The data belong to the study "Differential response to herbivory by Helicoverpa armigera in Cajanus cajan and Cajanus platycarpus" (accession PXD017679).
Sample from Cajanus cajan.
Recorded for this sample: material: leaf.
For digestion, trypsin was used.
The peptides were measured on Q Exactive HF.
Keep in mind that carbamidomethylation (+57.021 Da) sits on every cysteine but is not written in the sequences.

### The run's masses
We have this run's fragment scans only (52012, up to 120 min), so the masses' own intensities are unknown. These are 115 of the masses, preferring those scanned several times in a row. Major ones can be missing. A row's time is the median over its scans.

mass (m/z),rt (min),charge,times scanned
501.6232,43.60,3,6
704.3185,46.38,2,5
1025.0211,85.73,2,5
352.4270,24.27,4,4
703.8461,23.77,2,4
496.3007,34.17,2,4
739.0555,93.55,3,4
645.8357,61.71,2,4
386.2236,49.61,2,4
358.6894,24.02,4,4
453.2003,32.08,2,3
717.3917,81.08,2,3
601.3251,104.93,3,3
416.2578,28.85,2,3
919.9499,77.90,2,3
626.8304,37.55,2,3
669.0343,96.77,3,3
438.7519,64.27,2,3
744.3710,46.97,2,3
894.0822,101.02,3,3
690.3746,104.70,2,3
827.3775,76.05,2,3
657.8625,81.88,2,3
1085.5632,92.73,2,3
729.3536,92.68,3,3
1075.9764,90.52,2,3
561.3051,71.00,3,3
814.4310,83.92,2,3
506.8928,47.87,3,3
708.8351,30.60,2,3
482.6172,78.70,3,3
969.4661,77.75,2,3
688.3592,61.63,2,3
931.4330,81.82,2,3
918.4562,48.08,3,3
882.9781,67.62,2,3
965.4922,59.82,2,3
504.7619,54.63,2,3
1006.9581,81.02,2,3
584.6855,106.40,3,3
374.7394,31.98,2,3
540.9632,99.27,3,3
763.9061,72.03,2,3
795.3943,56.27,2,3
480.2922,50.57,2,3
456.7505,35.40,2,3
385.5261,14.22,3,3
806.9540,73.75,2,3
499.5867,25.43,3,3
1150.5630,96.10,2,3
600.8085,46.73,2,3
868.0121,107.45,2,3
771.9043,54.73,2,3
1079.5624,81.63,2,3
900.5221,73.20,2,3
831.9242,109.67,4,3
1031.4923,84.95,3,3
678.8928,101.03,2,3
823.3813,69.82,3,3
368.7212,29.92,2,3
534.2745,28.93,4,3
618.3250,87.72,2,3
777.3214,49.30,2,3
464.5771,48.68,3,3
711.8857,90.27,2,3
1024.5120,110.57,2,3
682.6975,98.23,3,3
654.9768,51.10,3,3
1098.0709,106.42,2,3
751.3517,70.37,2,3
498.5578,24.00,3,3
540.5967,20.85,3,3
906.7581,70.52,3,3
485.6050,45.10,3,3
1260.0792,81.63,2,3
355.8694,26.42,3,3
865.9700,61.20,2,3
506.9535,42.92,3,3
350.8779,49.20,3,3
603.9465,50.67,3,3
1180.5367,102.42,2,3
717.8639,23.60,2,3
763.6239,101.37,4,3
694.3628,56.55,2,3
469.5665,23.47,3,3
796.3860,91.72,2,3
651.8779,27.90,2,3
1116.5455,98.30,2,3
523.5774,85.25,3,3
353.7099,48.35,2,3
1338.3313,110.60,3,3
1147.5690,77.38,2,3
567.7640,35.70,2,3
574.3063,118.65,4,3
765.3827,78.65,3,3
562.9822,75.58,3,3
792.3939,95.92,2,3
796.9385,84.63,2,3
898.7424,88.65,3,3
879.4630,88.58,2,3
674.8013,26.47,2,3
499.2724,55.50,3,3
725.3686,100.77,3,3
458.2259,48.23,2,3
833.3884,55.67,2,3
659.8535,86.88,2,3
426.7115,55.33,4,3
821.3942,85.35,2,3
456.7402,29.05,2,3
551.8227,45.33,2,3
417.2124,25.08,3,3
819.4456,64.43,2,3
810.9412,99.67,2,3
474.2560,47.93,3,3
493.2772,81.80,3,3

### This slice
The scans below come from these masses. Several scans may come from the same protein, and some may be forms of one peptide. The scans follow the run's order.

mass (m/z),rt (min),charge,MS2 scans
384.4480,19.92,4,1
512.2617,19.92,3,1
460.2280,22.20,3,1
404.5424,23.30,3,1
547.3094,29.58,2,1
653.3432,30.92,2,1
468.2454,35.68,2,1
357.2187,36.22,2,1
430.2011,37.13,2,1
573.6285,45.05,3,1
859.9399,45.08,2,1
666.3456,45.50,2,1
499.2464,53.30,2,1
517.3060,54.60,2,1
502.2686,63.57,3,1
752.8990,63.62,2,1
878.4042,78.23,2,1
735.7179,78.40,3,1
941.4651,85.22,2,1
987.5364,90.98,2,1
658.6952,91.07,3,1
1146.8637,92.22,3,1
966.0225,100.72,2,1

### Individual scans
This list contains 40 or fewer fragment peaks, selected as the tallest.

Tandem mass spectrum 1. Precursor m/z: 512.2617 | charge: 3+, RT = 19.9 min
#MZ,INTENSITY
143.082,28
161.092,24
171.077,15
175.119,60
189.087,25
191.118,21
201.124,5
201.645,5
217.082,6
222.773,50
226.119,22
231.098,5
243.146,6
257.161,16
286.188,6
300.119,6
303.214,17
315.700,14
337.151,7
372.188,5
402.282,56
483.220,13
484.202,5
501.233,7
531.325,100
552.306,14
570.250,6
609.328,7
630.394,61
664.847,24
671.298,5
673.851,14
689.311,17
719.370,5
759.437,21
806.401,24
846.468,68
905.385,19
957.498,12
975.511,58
Best hit: STENKESEVEVKR (high)
Peaks accounted for:
531.325 → y(4)
846.468 → y(7)
630.394 → y(5)
175.119 → y(1)
975.511 → y(8)
402.282 → y(3)
189.087 → b(2)
161.092 → a(2)
664.847 → y(11)-H2O++
759.437 → y(6)
905.385 → b(8)
689.311 → b(6)
303.214 → y(2)
257.161 → y(4)-H2O++
171.077 → b(2)-H2O
315.700 → y(5)++
552.306 → y(9)++
673.851 → y(11)++
957.498 → y(8)-H2O
609.328 → y(10)++
501.233 → int ENKE
286.188 → y(2)-NH3
217.082 → int ES
300.119 → b(3)-H2O
243.146 → int NK
671.298 → b(6)-H2O
372.188 → int ENK
201.645 → y(3)++
231.098 → int TE

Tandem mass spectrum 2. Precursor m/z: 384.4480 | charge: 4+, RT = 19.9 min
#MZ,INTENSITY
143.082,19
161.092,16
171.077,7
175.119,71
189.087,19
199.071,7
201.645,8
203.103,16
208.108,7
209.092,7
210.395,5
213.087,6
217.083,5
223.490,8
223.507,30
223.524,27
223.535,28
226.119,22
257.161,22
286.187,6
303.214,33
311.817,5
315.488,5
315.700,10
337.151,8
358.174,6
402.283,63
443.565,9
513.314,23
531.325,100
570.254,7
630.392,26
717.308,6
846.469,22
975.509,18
The same neutral mass as scan 1, at another charge and at about the same time. Shared peaks include that scan's y(2), y(3), y(3)++, y(4), y(5), y(5)++, y(7) and y(8).
Best hit: STENKESEVEVKR (high)
Peaks accounted for:
531.325 → y(4)
175.119 → y(1)
402.283 → y(3)
303.214 → y(2)
630.392 → y(5)
513.314 → y(4)-H2O
846.469 → y(7)
257.161 → y(4)-H2O++
189.087 → b(2)
975.509 → y(8)
161.092 → a(2)
315.700 → y(5)++
201.645 → y(3)++
199.071 → int ES-H2O
171.077 → b(2)-H2O
286.187 → y(2)-NH3
217.083 → int ES

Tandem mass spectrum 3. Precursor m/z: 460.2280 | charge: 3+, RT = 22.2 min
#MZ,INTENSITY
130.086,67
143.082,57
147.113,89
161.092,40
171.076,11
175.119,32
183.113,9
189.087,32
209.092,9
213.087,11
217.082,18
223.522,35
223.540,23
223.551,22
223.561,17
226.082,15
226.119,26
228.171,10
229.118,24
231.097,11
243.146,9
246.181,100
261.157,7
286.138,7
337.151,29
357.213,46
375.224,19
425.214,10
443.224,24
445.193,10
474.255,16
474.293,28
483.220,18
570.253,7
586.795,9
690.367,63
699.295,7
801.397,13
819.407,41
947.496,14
Against scan 2, this peptide measures about 156.10 Da lighter. Recurring here: that scan's b(2). Moved by the same mass: that scan's y(2) to 147.113 (y(1) here), y(3) to 246.181 (y(2) here), y(4) to 375.224 (y(3) here), y(5) to 474.293 (y(4) here), y(7) to 690.367 (y(6) here).
Best hit: STENKESEVEVK (high)
Peaks accounted for:
246.181 → y(2)
147.113 → y(1)
130.086 → y(1)-NH3
690.367 → y(6)
357.213 → y(3)-H2O
819.407 → y(7)
161.092 → a(2)
189.087 → b(2)
474.293 → y(4)
229.118 → int EV
375.224 → y(3)
217.082 → int ES
474.255 → y(8)++
947.496 → y(8)
801.397 → y(7)-H2O
213.087 → int TE-H2O
231.097 → int TE
171.076 → b(2)-H2O
445.193 → int ESEV
228.171 → y(2)-H2O
586.795 → y(10)-H2O++
243.146 → int NK

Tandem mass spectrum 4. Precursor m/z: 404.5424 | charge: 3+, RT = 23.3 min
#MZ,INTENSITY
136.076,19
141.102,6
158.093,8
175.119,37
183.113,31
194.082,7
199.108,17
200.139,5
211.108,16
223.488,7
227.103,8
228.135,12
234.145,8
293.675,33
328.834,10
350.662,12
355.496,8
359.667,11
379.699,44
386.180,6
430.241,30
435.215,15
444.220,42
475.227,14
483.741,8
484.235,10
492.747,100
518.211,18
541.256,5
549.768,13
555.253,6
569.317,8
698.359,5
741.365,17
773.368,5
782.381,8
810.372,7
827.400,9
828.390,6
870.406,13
Best hit: LNPEGDRPSAR (high)
Peaks accounted for:
492.747 → y(9)++
379.699 → y(7)++
444.220 → y(8)++
175.119 → y(1)
293.675 → y(5)++
430.241 → y(4)
741.365 → y(7)-NH3
199.108 → int PE-CO
211.108 → b(2)-NH3
435.215 → y(8)-H2O++
475.227 → b(9)-NH3++
870.406 → y(8)-NH3
549.768 → y(10)++
228.135 → b(2)
328.834 → y(9)+++
484.235 → y(9)-NH3++
227.103 → int PE
782.381 → b(7)
158.093 → y(1)-NH3
569.317 → y(5)-NH3
483.741 → b(9)++
555.253 → int PEGDR
541.256 → y(10)-NH3++
200.139 → a(2)

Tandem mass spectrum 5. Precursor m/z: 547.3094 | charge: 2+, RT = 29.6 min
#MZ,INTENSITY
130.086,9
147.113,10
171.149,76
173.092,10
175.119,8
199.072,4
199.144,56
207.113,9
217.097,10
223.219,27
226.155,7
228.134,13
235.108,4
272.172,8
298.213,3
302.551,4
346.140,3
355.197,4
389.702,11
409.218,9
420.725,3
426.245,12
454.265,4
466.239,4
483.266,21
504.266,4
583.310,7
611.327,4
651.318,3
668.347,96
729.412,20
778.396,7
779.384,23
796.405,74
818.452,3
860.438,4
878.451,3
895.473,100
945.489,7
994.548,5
Best hit: VVVQGQGPGPR (high)
Peaks accounted for:
895.473 → y(9)
668.347 → y(7)
171.149 → a(2)
796.405 → y(8)
199.144 → b(2)
779.384 → y(8)-NH3
483.266 → y(5)
228.134 → int VQ
426.245 → y(4)
409.218 → y(4)-NH3
272.172 → y(2)
175.119 → y(1)
994.548 → y(10)
466.239 → y(5)-NH3
611.327 → y(6)
651.318 → y(7)-NH3
878.451 → y(9)-NH3
298.213 → b(3)

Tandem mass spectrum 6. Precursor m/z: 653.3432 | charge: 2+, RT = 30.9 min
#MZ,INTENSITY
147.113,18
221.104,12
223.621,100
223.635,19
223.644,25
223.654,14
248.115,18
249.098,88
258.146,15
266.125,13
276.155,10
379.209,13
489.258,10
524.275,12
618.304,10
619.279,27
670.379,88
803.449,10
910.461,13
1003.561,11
Best hit: QHIQEPPTVEK (fairly high)
Peaks accounted for:
249.098 → b(2)-NH3
670.379 → y(6)
619.279 → b(5)-NH3
147.113 → y(1)
248.115 → b(2)-H2O
258.146 → y(2)-H2O
379.209 → b(3)
910.461 → y(8)-NH3
266.125 → b(2)
524.275 → int PPTVE
618.304 → b(5)-H2O
276.155 → y(2)
489.258 → b(4)-H2O

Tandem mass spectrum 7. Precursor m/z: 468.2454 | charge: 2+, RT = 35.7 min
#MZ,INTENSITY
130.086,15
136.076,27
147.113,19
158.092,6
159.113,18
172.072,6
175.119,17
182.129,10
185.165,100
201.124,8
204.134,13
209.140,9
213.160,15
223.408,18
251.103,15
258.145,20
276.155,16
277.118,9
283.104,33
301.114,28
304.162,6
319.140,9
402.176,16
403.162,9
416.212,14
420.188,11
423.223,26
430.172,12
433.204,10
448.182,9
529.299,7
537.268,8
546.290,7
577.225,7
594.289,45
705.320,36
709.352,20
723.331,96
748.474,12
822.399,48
Best hit: IVEGNFEK (high)
Peaks accounted for:
185.165 → a(2)
723.331 → y(6)
822.399 → y(7)
594.289 → y(5)
705.320 → y(6)-H2O
283.104 → int EGN-H2O
301.114 → int EGN
423.223 → y(3)
258.145 → y(2)-H2O
147.113 → y(1)
276.155 → y(2)
130.086 → y(1)-NH3
213.160 → b(2)
277.118 → int FE
448.182 → int EGNF
319.140 → int GNF
537.268 → y(4)
172.072 → int GN

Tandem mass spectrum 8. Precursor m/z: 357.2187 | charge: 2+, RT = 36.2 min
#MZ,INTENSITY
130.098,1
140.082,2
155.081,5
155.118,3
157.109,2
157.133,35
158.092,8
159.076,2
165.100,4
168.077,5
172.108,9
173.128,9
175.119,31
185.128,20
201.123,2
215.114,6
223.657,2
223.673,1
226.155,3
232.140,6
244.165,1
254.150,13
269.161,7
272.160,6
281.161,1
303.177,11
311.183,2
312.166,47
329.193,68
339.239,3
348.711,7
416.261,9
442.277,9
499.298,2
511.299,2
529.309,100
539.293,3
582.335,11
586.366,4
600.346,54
Best hit: LASIPGR (high)
Peaks accounted for:
529.309 → y(5)
329.193 → y(3)
600.346 → y(6)
312.166 → y(3)-NH3
157.133 → a(2)
175.119 → y(1)
185.128 → b(2)
254.150 → b(3)-H2O
582.335 → y(6)-H2O
442.277 → y(4)
173.128 → int SI-CO
158.092 → y(1)-NH3
272.160 → b(3)
215.114 → y(2)-NH3
232.140 → y(2)
155.081 → int PG
311.183 → y(3)-H2O
157.109 → y(1)-H2O
511.299 → y(5)-H2O
159.076 → int AS
201.123 → int SI
244.165 → a(3)

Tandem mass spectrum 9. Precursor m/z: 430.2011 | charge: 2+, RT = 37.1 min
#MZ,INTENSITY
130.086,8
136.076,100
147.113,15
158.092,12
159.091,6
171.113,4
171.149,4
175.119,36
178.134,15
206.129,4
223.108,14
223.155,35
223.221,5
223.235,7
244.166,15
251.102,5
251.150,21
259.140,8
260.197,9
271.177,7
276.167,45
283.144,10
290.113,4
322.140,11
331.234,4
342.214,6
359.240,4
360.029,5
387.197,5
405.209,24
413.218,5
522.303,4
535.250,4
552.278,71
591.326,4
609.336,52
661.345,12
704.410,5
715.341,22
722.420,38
Best hit: GSYFETR (high)
Peaks accounted for:
136.076 → Imm-Y
552.278 → y(4)
276.167 → y(2)
175.119 → y(1)
405.209 → y(3)
715.341 → y(5)
223.108 → int SY-CO
158.092 → y(1)-NH3
259.140 → y(2)-NH3
387.197 → y(3)-H2O
251.102 → int SY
290.113 → b(3)-H2O
535.250 → y(4)-NH3

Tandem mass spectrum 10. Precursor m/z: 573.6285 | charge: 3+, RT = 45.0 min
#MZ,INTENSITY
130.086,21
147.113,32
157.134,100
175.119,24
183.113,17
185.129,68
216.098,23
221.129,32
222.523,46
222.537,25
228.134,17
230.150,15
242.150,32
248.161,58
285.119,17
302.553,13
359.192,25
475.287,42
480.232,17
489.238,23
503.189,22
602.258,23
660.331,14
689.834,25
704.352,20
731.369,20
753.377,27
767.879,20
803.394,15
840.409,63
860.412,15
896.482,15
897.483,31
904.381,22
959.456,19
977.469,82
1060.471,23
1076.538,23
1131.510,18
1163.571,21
Best hit: LAGVTNSVHSYDVQTK (high)
Peaks accounted for:
157.134 → a(2)
977.469 → y(8)
185.129 → b(2)
840.409 → y(7)
248.161 → y(2)
475.287 → y(4)
147.113 → y(1)
242.150 → b(3)
753.377 → y(6)
359.192 → y(3)-NH3
689.834 → y(12)++
1076.538 → y(9)
489.238 → y(8)++
216.098 → int TN
503.189 → int HSYD
130.086 → y(1)-NH3
1163.571 → y(10)
767.879 → y(14)++
959.456 → y(8)-H2O
228.134 → int VQ
480.232 → y(8)-H2O++
803.394 → y(15)++
230.150 → y(2)-H2O

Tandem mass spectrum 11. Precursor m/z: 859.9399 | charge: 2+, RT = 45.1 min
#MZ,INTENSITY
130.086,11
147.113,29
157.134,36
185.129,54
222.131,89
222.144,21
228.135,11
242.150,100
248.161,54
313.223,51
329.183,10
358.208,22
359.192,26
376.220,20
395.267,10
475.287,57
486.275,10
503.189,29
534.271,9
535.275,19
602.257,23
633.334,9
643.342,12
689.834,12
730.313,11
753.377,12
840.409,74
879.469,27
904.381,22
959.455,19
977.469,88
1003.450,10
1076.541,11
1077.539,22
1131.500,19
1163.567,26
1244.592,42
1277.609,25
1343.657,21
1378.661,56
The same neutral mass as scan 10, in a different charge state and at about the same time. Shared peaks include that scan's y(2), y(4), y(6), y(7), y(8), y(9), y(10) and y(12)++.
Best hit: LAGVTNSVHSYDVQTK (high)
Peaks accounted for:
242.150 → b(3)
977.469 → y(8)
840.409 → y(7)
475.287 → y(4)
1378.661 → y(12)
185.129 → b(2)
248.161 → y(2)
1244.592 → b(12)
157.134 → a(2)
147.113 → y(1)
503.189 → int HSYD
879.469 → b(9)
1163.567 → y(10)
359.192 → y(3)-NH3
1277.609 → y(11)
358.208 → y(3)-H2O
1343.657 → b(13)
376.220 → y(3)
959.455 → y(8)-H2O
753.377 → y(6)
689.834 → y(12)++
643.342 → b(7)
228.135 → int VQ
130.086 → y(1)-NH3
1076.541 → y(9)
329.183 → int VQT

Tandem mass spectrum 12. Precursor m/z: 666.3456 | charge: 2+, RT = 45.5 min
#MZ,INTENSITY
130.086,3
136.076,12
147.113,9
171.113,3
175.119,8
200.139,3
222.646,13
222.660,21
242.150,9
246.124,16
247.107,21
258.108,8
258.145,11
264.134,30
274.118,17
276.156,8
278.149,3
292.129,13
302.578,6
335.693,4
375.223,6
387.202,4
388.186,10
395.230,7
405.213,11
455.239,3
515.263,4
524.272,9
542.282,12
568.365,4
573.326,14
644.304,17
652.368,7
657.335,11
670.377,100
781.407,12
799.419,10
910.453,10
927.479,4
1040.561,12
Best hit: QYIQEPPTVEK (high)
Peaks accounted for:
670.377 → y(6)
264.134 → a(2)
644.304 → b(5)-H2O
274.118 → b(2)-H2O
573.326 → y(5)
292.129 → b(2)
1040.561 → y(9)
781.407 → y(7)-H2O
136.076 → Imm-Y
405.213 → b(3)
258.145 → y(2)-H2O
657.335 → precursor-H2O++
799.419 → y(7)
910.453 → y(8)-NH3
388.186 → b(3)-NH3
242.150 → int IQ
524.272 → int PPTVE
147.113 → y(1)
258.108 → int QE
276.156 → y(2)
395.230 → int PPTV
652.368 → y(6)-H2O
375.223 → y(3)
387.202 → b(3)-H2O
515.263 → b(4)-H2O
927.479 → y(8)
335.693 → y(6)++
130.086 → y(1)-NH3
455.239 → y(8)-H2O++

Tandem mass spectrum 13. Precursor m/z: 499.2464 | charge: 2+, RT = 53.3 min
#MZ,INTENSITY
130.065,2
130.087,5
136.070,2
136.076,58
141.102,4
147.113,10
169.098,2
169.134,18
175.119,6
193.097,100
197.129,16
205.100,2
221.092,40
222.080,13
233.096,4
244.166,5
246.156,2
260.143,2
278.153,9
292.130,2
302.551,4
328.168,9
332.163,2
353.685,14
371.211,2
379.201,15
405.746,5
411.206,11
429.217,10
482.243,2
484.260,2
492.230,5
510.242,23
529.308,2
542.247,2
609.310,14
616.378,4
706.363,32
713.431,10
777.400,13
Best hit: GYAPVMTMK (high)
Peaks accounted for:
193.097 → a(2)
136.076 → Imm-Y
221.092 → b(2)
706.363 → y(6)
510.242 → y(4)
169.134 → int PV-CO
197.129 → int PV
379.201 → y(3)
353.685 → y(6)++
609.310 → y(5)
777.400 → y(7)
429.217 → int PVMT
147.113 → y(1)
328.168 → int PVM
278.153 → y(2)
492.230 → y(4)-H2O
130.087 → y(1)-NH3
141.102 → int AP-CO
233.096 → int MT
332.163 → int YAP
169.098 → int AP
292.130 → b(3)
260.143 → y(2)-H2O
205.100 → int MT-CO

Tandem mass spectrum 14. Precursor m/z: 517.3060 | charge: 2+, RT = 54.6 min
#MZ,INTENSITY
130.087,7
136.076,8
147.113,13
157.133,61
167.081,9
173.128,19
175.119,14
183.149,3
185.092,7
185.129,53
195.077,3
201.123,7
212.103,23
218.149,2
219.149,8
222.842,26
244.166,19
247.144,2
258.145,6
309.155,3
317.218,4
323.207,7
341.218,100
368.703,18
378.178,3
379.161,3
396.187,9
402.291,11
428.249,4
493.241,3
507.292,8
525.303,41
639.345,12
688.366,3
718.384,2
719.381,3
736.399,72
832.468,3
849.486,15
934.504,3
Best hit: ALLPNPSPPK (high)
Peaks accounted for:
341.218 → y(3)
736.399 → y(7)
157.133 → a(2)
185.129 → b(2)
525.303 → y(5)
212.103 → int PN
244.166 → y(2)
368.703 → y(7)++
849.486 → y(8)
147.113 → y(1)
639.345 → y(6)
167.081 → int PS-H2O
396.187 → int PNPS
507.292 → y(5)-H2O
185.092 → int PS
323.207 → y(3)-H2O
130.087 → y(1)-NH3
428.249 → y(4)
493.241 → int PNPSP
309.155 → int PNP
718.384 → y(7)-H2O

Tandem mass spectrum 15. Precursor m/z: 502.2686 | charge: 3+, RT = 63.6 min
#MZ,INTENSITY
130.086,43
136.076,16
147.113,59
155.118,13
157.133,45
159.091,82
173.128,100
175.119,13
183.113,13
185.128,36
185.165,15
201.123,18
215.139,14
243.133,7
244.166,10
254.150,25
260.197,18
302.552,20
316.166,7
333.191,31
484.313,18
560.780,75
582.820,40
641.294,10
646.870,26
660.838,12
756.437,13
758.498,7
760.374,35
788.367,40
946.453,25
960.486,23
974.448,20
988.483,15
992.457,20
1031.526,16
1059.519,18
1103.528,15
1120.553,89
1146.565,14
Best hit: LASIPGRNESFWK (fairly high)
Peaks accounted for:
173.128 → int SI-CO
1120.553 → y(9)
159.091 → Imm-W
560.780 → y(9)++
147.113 → y(1)
157.133 → a(2)
130.086 → y(1)-NH3
185.128 → b(2)
333.191 → y(2)
254.150 → b(3)-H2O
201.123 → int SI
1103.528 → y(9)-NH3
183.113 → int SI-H2O
660.838 → y(11)++
244.166 → a(3)
316.166 → y(2)-NH3

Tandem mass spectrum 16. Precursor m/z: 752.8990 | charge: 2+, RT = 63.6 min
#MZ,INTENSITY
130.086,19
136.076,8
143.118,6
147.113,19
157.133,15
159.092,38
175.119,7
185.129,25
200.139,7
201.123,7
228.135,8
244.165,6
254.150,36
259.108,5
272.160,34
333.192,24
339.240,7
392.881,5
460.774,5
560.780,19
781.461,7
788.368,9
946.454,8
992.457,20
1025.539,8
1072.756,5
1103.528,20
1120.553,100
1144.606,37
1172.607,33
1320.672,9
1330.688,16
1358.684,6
Same neutral mass as scan 15, at another charge and at about the same time. Shared peaks include scan 15's b(2), y(1), y(2), y(9) and y(9)++.
Best hit: LASIPGRNESFWK (high)
Peaks accounted for:
1120.553 → y(9)
159.092 → Imm-W
1144.606 → a(11)
254.150 → b(3)-H2O
272.160 → b(3)
1172.607 → b(11)
185.129 → b(2)
333.192 → y(2)
1103.528 → y(9)-NH3
130.086 → y(1)-NH3
147.113 → y(1)
560.780 → y(9)++
1330.688 → a(12)
157.133 → a(2)
1320.672 → y(11)
1025.539 → b(10)
201.123 → int SI
244.165 → a(3)
1358.684 → b(12)

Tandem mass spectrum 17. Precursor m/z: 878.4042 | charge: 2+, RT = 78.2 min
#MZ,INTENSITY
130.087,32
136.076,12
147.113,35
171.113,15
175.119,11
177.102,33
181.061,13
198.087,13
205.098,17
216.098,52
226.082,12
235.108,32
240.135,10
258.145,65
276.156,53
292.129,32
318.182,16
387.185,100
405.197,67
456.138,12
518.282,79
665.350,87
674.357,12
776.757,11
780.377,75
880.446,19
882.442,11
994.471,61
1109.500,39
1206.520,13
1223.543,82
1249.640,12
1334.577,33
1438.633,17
Best hit: none found

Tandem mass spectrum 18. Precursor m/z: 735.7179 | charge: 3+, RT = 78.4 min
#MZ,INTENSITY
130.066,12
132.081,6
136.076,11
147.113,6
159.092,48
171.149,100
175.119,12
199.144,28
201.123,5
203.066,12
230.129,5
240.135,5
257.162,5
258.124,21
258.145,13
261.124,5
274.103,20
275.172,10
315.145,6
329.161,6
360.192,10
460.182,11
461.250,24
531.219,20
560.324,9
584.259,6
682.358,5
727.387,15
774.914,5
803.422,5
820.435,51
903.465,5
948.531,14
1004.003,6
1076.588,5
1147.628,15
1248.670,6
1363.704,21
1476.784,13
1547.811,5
Best hit: VVSDAWALDTAQKPYVWQK (high)
Peaks accounted for:
171.149 → a(2)
820.435 → y(6)
159.092 → Imm-W
199.144 → b(2)
461.250 → y(3)
258.124 → int AW
1363.704 → y(11)
274.103 → int SDA
1147.628 → y(9)
948.531 → y(7)
258.145 → y(2)-NH3
1476.784 → y(12)
203.066 → int SD
136.076 → Imm-Y
460.182 → int SDAW
360.192 → int PYV
275.172 → y(2)
560.324 → y(4)
329.161 → int AWA
1248.670 → y(10)
147.113 → y(1)
1004.003 → y(17)++
315.145 → int WQ
230.129 → int AW-CO
261.124 → int PY
257.162 → y(2)-H2O
1547.811 → y(13)
682.358 → y(11)++
1076.588 → y(8)

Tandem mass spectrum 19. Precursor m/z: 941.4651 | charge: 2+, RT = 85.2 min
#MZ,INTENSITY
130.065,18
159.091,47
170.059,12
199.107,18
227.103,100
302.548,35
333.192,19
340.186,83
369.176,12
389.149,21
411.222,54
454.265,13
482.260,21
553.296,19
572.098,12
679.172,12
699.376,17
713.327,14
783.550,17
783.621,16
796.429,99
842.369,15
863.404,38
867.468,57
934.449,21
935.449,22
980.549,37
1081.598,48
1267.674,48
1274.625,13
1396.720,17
Best hit: NGQWEWTLAPGVSPSPR (fairly high)
Peaks accounted for:
796.429 → y(8)
867.468 → y(9)
1267.674 → y(12)
1081.598 → y(11)
159.091 → Imm-W
980.549 → y(10)
482.260 → y(10)-NH3++
699.376 → y(7)
1396.720 → y(13)
369.176 → int SPSP

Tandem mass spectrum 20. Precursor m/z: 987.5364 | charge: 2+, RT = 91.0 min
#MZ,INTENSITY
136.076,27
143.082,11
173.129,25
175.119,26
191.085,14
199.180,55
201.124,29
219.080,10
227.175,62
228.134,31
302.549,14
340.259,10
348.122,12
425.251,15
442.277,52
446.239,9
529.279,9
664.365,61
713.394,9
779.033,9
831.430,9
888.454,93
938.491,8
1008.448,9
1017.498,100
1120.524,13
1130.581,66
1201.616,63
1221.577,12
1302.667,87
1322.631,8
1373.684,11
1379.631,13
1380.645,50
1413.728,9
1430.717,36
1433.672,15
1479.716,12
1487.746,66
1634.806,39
Best hit: LILFGGATAIEGGSSSAPGIR (high)
Peaks accounted for:
1017.498 → y(11)
888.454 → y(10)
1302.667 → y(14)
1130.581 → y(12)
1487.746 → y(17)
1201.616 → y(13)
227.175 → b(2)
199.180 → a(2)
442.277 → y(4)
1634.806 → y(18)
1430.717 → y(16)
175.119 → y(1)
425.251 → y(4)-NH3
340.259 → b(3)
831.430 → y(9)

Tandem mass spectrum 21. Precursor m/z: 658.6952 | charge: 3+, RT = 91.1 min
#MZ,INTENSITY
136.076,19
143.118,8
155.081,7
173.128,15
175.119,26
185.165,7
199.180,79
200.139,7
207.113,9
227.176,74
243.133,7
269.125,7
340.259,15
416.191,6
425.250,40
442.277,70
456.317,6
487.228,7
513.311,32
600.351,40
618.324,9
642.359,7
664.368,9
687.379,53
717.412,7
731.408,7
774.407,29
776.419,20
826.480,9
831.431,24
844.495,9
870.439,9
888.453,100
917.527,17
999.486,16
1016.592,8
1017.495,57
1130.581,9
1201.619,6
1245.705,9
The same neutral mass as scan 20, at another charge and at about the same time. Recurring here: that scan's b(3), y(1), y(4), y(9), y(10), y(11), y(12) and y(13).
Best hit: LILFGGATAIEGGSSSAPGIR (high)
Peaks accounted for:
888.453 → y(10)
199.180 → a(2)
227.176 → b(2)
442.277 → y(4)
1017.495 → y(11)
687.379 → y(7)
425.250 → y(4)-NH3
600.351 → y(6)
513.311 → y(5)
774.407 → y(8)
175.119 → y(1)
831.431 → y(9)
999.486 → y(11)-H2O
340.259 → b(3)
870.439 → y(10)-H2O
826.480 → b(9)-H2O
844.495 → b(9)
1130.581 → y(12)
243.133 → int IE
155.081 → int PG
1201.619 → y(13)
Likely co-fragmented peptide: FSSEIGRPENTGLSAAVSLLEEAKK [z=4] - y(6) 717.412, y(8) 917.527, y(9) 1016.592, y(12) 1245.705

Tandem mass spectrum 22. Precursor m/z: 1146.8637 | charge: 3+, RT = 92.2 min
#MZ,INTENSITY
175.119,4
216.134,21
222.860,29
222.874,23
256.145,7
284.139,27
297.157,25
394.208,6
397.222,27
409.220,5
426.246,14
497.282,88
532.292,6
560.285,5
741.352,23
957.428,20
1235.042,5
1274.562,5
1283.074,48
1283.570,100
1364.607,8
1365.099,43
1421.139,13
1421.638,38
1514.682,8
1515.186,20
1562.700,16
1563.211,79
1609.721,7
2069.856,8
Best hit: (ac)-GSKPWLYPAPTYRPMETYWDTDEDAPGPR (fairly high)
Peaks accounted for:
1283.570 → y(22)++ M+1
497.282 → y(5)
1283.074 → y(22)++
1421.638 → y(24)++ M+1
397.222 → int PWL
284.139 → int PW
297.157 → b(3)-H2O
741.352 → y(7)
216.134 → int SK
957.428 → y(9)
1562.700 → y(26)++
426.246 → y(4)
1421.139 → y(24)++
1364.607 → y(23)++
256.145 → int PW-CO
394.208 → b(4)-H2O
1274.562 → y(22)-NH3++
560.285 → int PWLY
409.220 → y(4)-NH3
175.119 → y(1)

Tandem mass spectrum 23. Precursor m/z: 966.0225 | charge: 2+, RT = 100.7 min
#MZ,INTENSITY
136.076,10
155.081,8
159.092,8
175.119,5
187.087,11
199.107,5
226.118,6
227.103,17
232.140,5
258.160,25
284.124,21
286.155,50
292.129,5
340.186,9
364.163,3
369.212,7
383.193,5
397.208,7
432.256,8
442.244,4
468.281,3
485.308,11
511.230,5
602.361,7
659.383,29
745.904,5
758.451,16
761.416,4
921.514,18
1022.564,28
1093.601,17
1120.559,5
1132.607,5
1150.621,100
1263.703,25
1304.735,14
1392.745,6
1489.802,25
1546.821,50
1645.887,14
Best hit: VWVGPEIGATYVGGLSLGR (high)
Peaks accounted for:
1150.621 → y(12)
1546.821 → y(16)
286.155 → b(2)
659.383 → y(7)
1022.564 → y(10)
258.160 → a(2)
1489.802 → y(15)
1263.703 → y(13)
284.124 → int GPE
921.514 → y(9)
227.103 → int PE
1093.601 → y(11)
758.451 → y(8)
1645.887 → y(17)
136.076 → Imm-Y
340.186 → int PEI
432.256 → y(4)
155.081 → int GP
159.092 → Imm-W
397.208 → int GPEI
602.361 → y(6)
1392.745 → y(14)
1132.607 → y(12)-H2O
232.140 → y(2)
383.193 → int VGPE
175.119 → y(1)
199.107 → int PE-CO
442.244 → b(4)

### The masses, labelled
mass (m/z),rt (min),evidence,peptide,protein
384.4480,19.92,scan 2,STENKESEVEVKR,Uncharacterized protein (A0A151U7N2)
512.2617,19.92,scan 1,STENKESEVEVKR,Uncharacterized protein (A0A151U7N2)
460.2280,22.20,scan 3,STENKESEVEVK,Uncharacterized protein (A0A151U7N2)
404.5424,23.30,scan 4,LNPEGDRPSAR,Serine/threonine-protein phosphatase (A0A151TWV6)
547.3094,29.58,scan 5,VVVQGQGPGPR,Serine/threonine-protein phosphatase (A0A151TWV6)
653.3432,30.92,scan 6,QHIQEPPTVEK,"a variant or close relative of ATP synthase subunit g, mitochondrial (A0A151RH16)"
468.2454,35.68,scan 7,IVEGNFEK,Uncharacterized protein (A0A151U7N2)
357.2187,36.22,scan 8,LASIPGR,"ATP synthase subunit g, mitochondrial (A0A151RH16)"
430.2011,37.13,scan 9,GSYFETR,Uncharacterized protein (A0A151U7N2)
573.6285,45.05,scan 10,LAGVTNSVHSYDVQTK,Serine/threonine-protein phosphatase (A0A151TWV6)
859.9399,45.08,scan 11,LAGVTNSVHSYDVQTK,Serine/threonine-protein phosphatase (A0A151TWV6)
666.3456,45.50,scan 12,QYIQEPPTVEK,"ATP synthase subunit g, mitochondrial (A0A151RH16)"
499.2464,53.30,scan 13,GYAPVMTMK,Uncharacterized protein (A0A151U7N2)
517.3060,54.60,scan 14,ALLPNPSPPK,Uncharacterized protein (A0A151U7N2)
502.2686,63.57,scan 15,LASIPGRNESFWK,"ATP synthase subunit g, mitochondrial (A0A151RH16)"
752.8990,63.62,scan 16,LASIPGRNESFWK,"ATP synthase subunit g, mitochondrial (A0A151RH16)"
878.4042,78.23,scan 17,no label,-
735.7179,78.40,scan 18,VVSDAWALDTAQKPYVWQK,Serine/threonine-protein phosphatase (A0A151TWV6)
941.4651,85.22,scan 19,NGQWEWTLAPGVSPSPR,Serine/threonine-protein phosphatase (A0A151TWV6)
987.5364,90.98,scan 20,LILFGGATAIEGGSSSAPGIR,Serine/threonine-protein phosphatase (A0A151TWV6)
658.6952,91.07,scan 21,LILFGGATAIEGGSSSAPGIR,Serine/threonine-protein phosphatase (A0A151TWV6)
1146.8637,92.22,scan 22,(ac)-GSKPWLYPAPTYRPMETYWDTDEDAPGPR,Serine/threonine-protein phosphatase (A0A151TWV6)
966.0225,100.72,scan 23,VWVGPEIGATYVGGLSLGR,Uncharacterized protein (A0A151U7N2)

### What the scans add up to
- Scans 1, 2, 3, 7, 9, 13, 14 and 23: 7 peptides of Uncharacterized protein (KK1_008025, A0A151U7N2). These scans cover residues 222-231, 246-254, 339-378 and 496-502 of its 520 residues.
- Scans 4, 5, 10, 11, 18, 19, 20, 21 and 22: 7 peptides of Serine/threonine-protein phosphatase (KK1_010779, A0A151TWV6). These scans cover residues 2-30, 48-84, 142-152, 176-205 and 242-258 of its 927 residues.
- Scans 6, 8, 12, 15 and 16: 4 peptides of ATP synthase subunit g, mitochondrial (KK1_036861, A0A151RH16) or of its close relatives.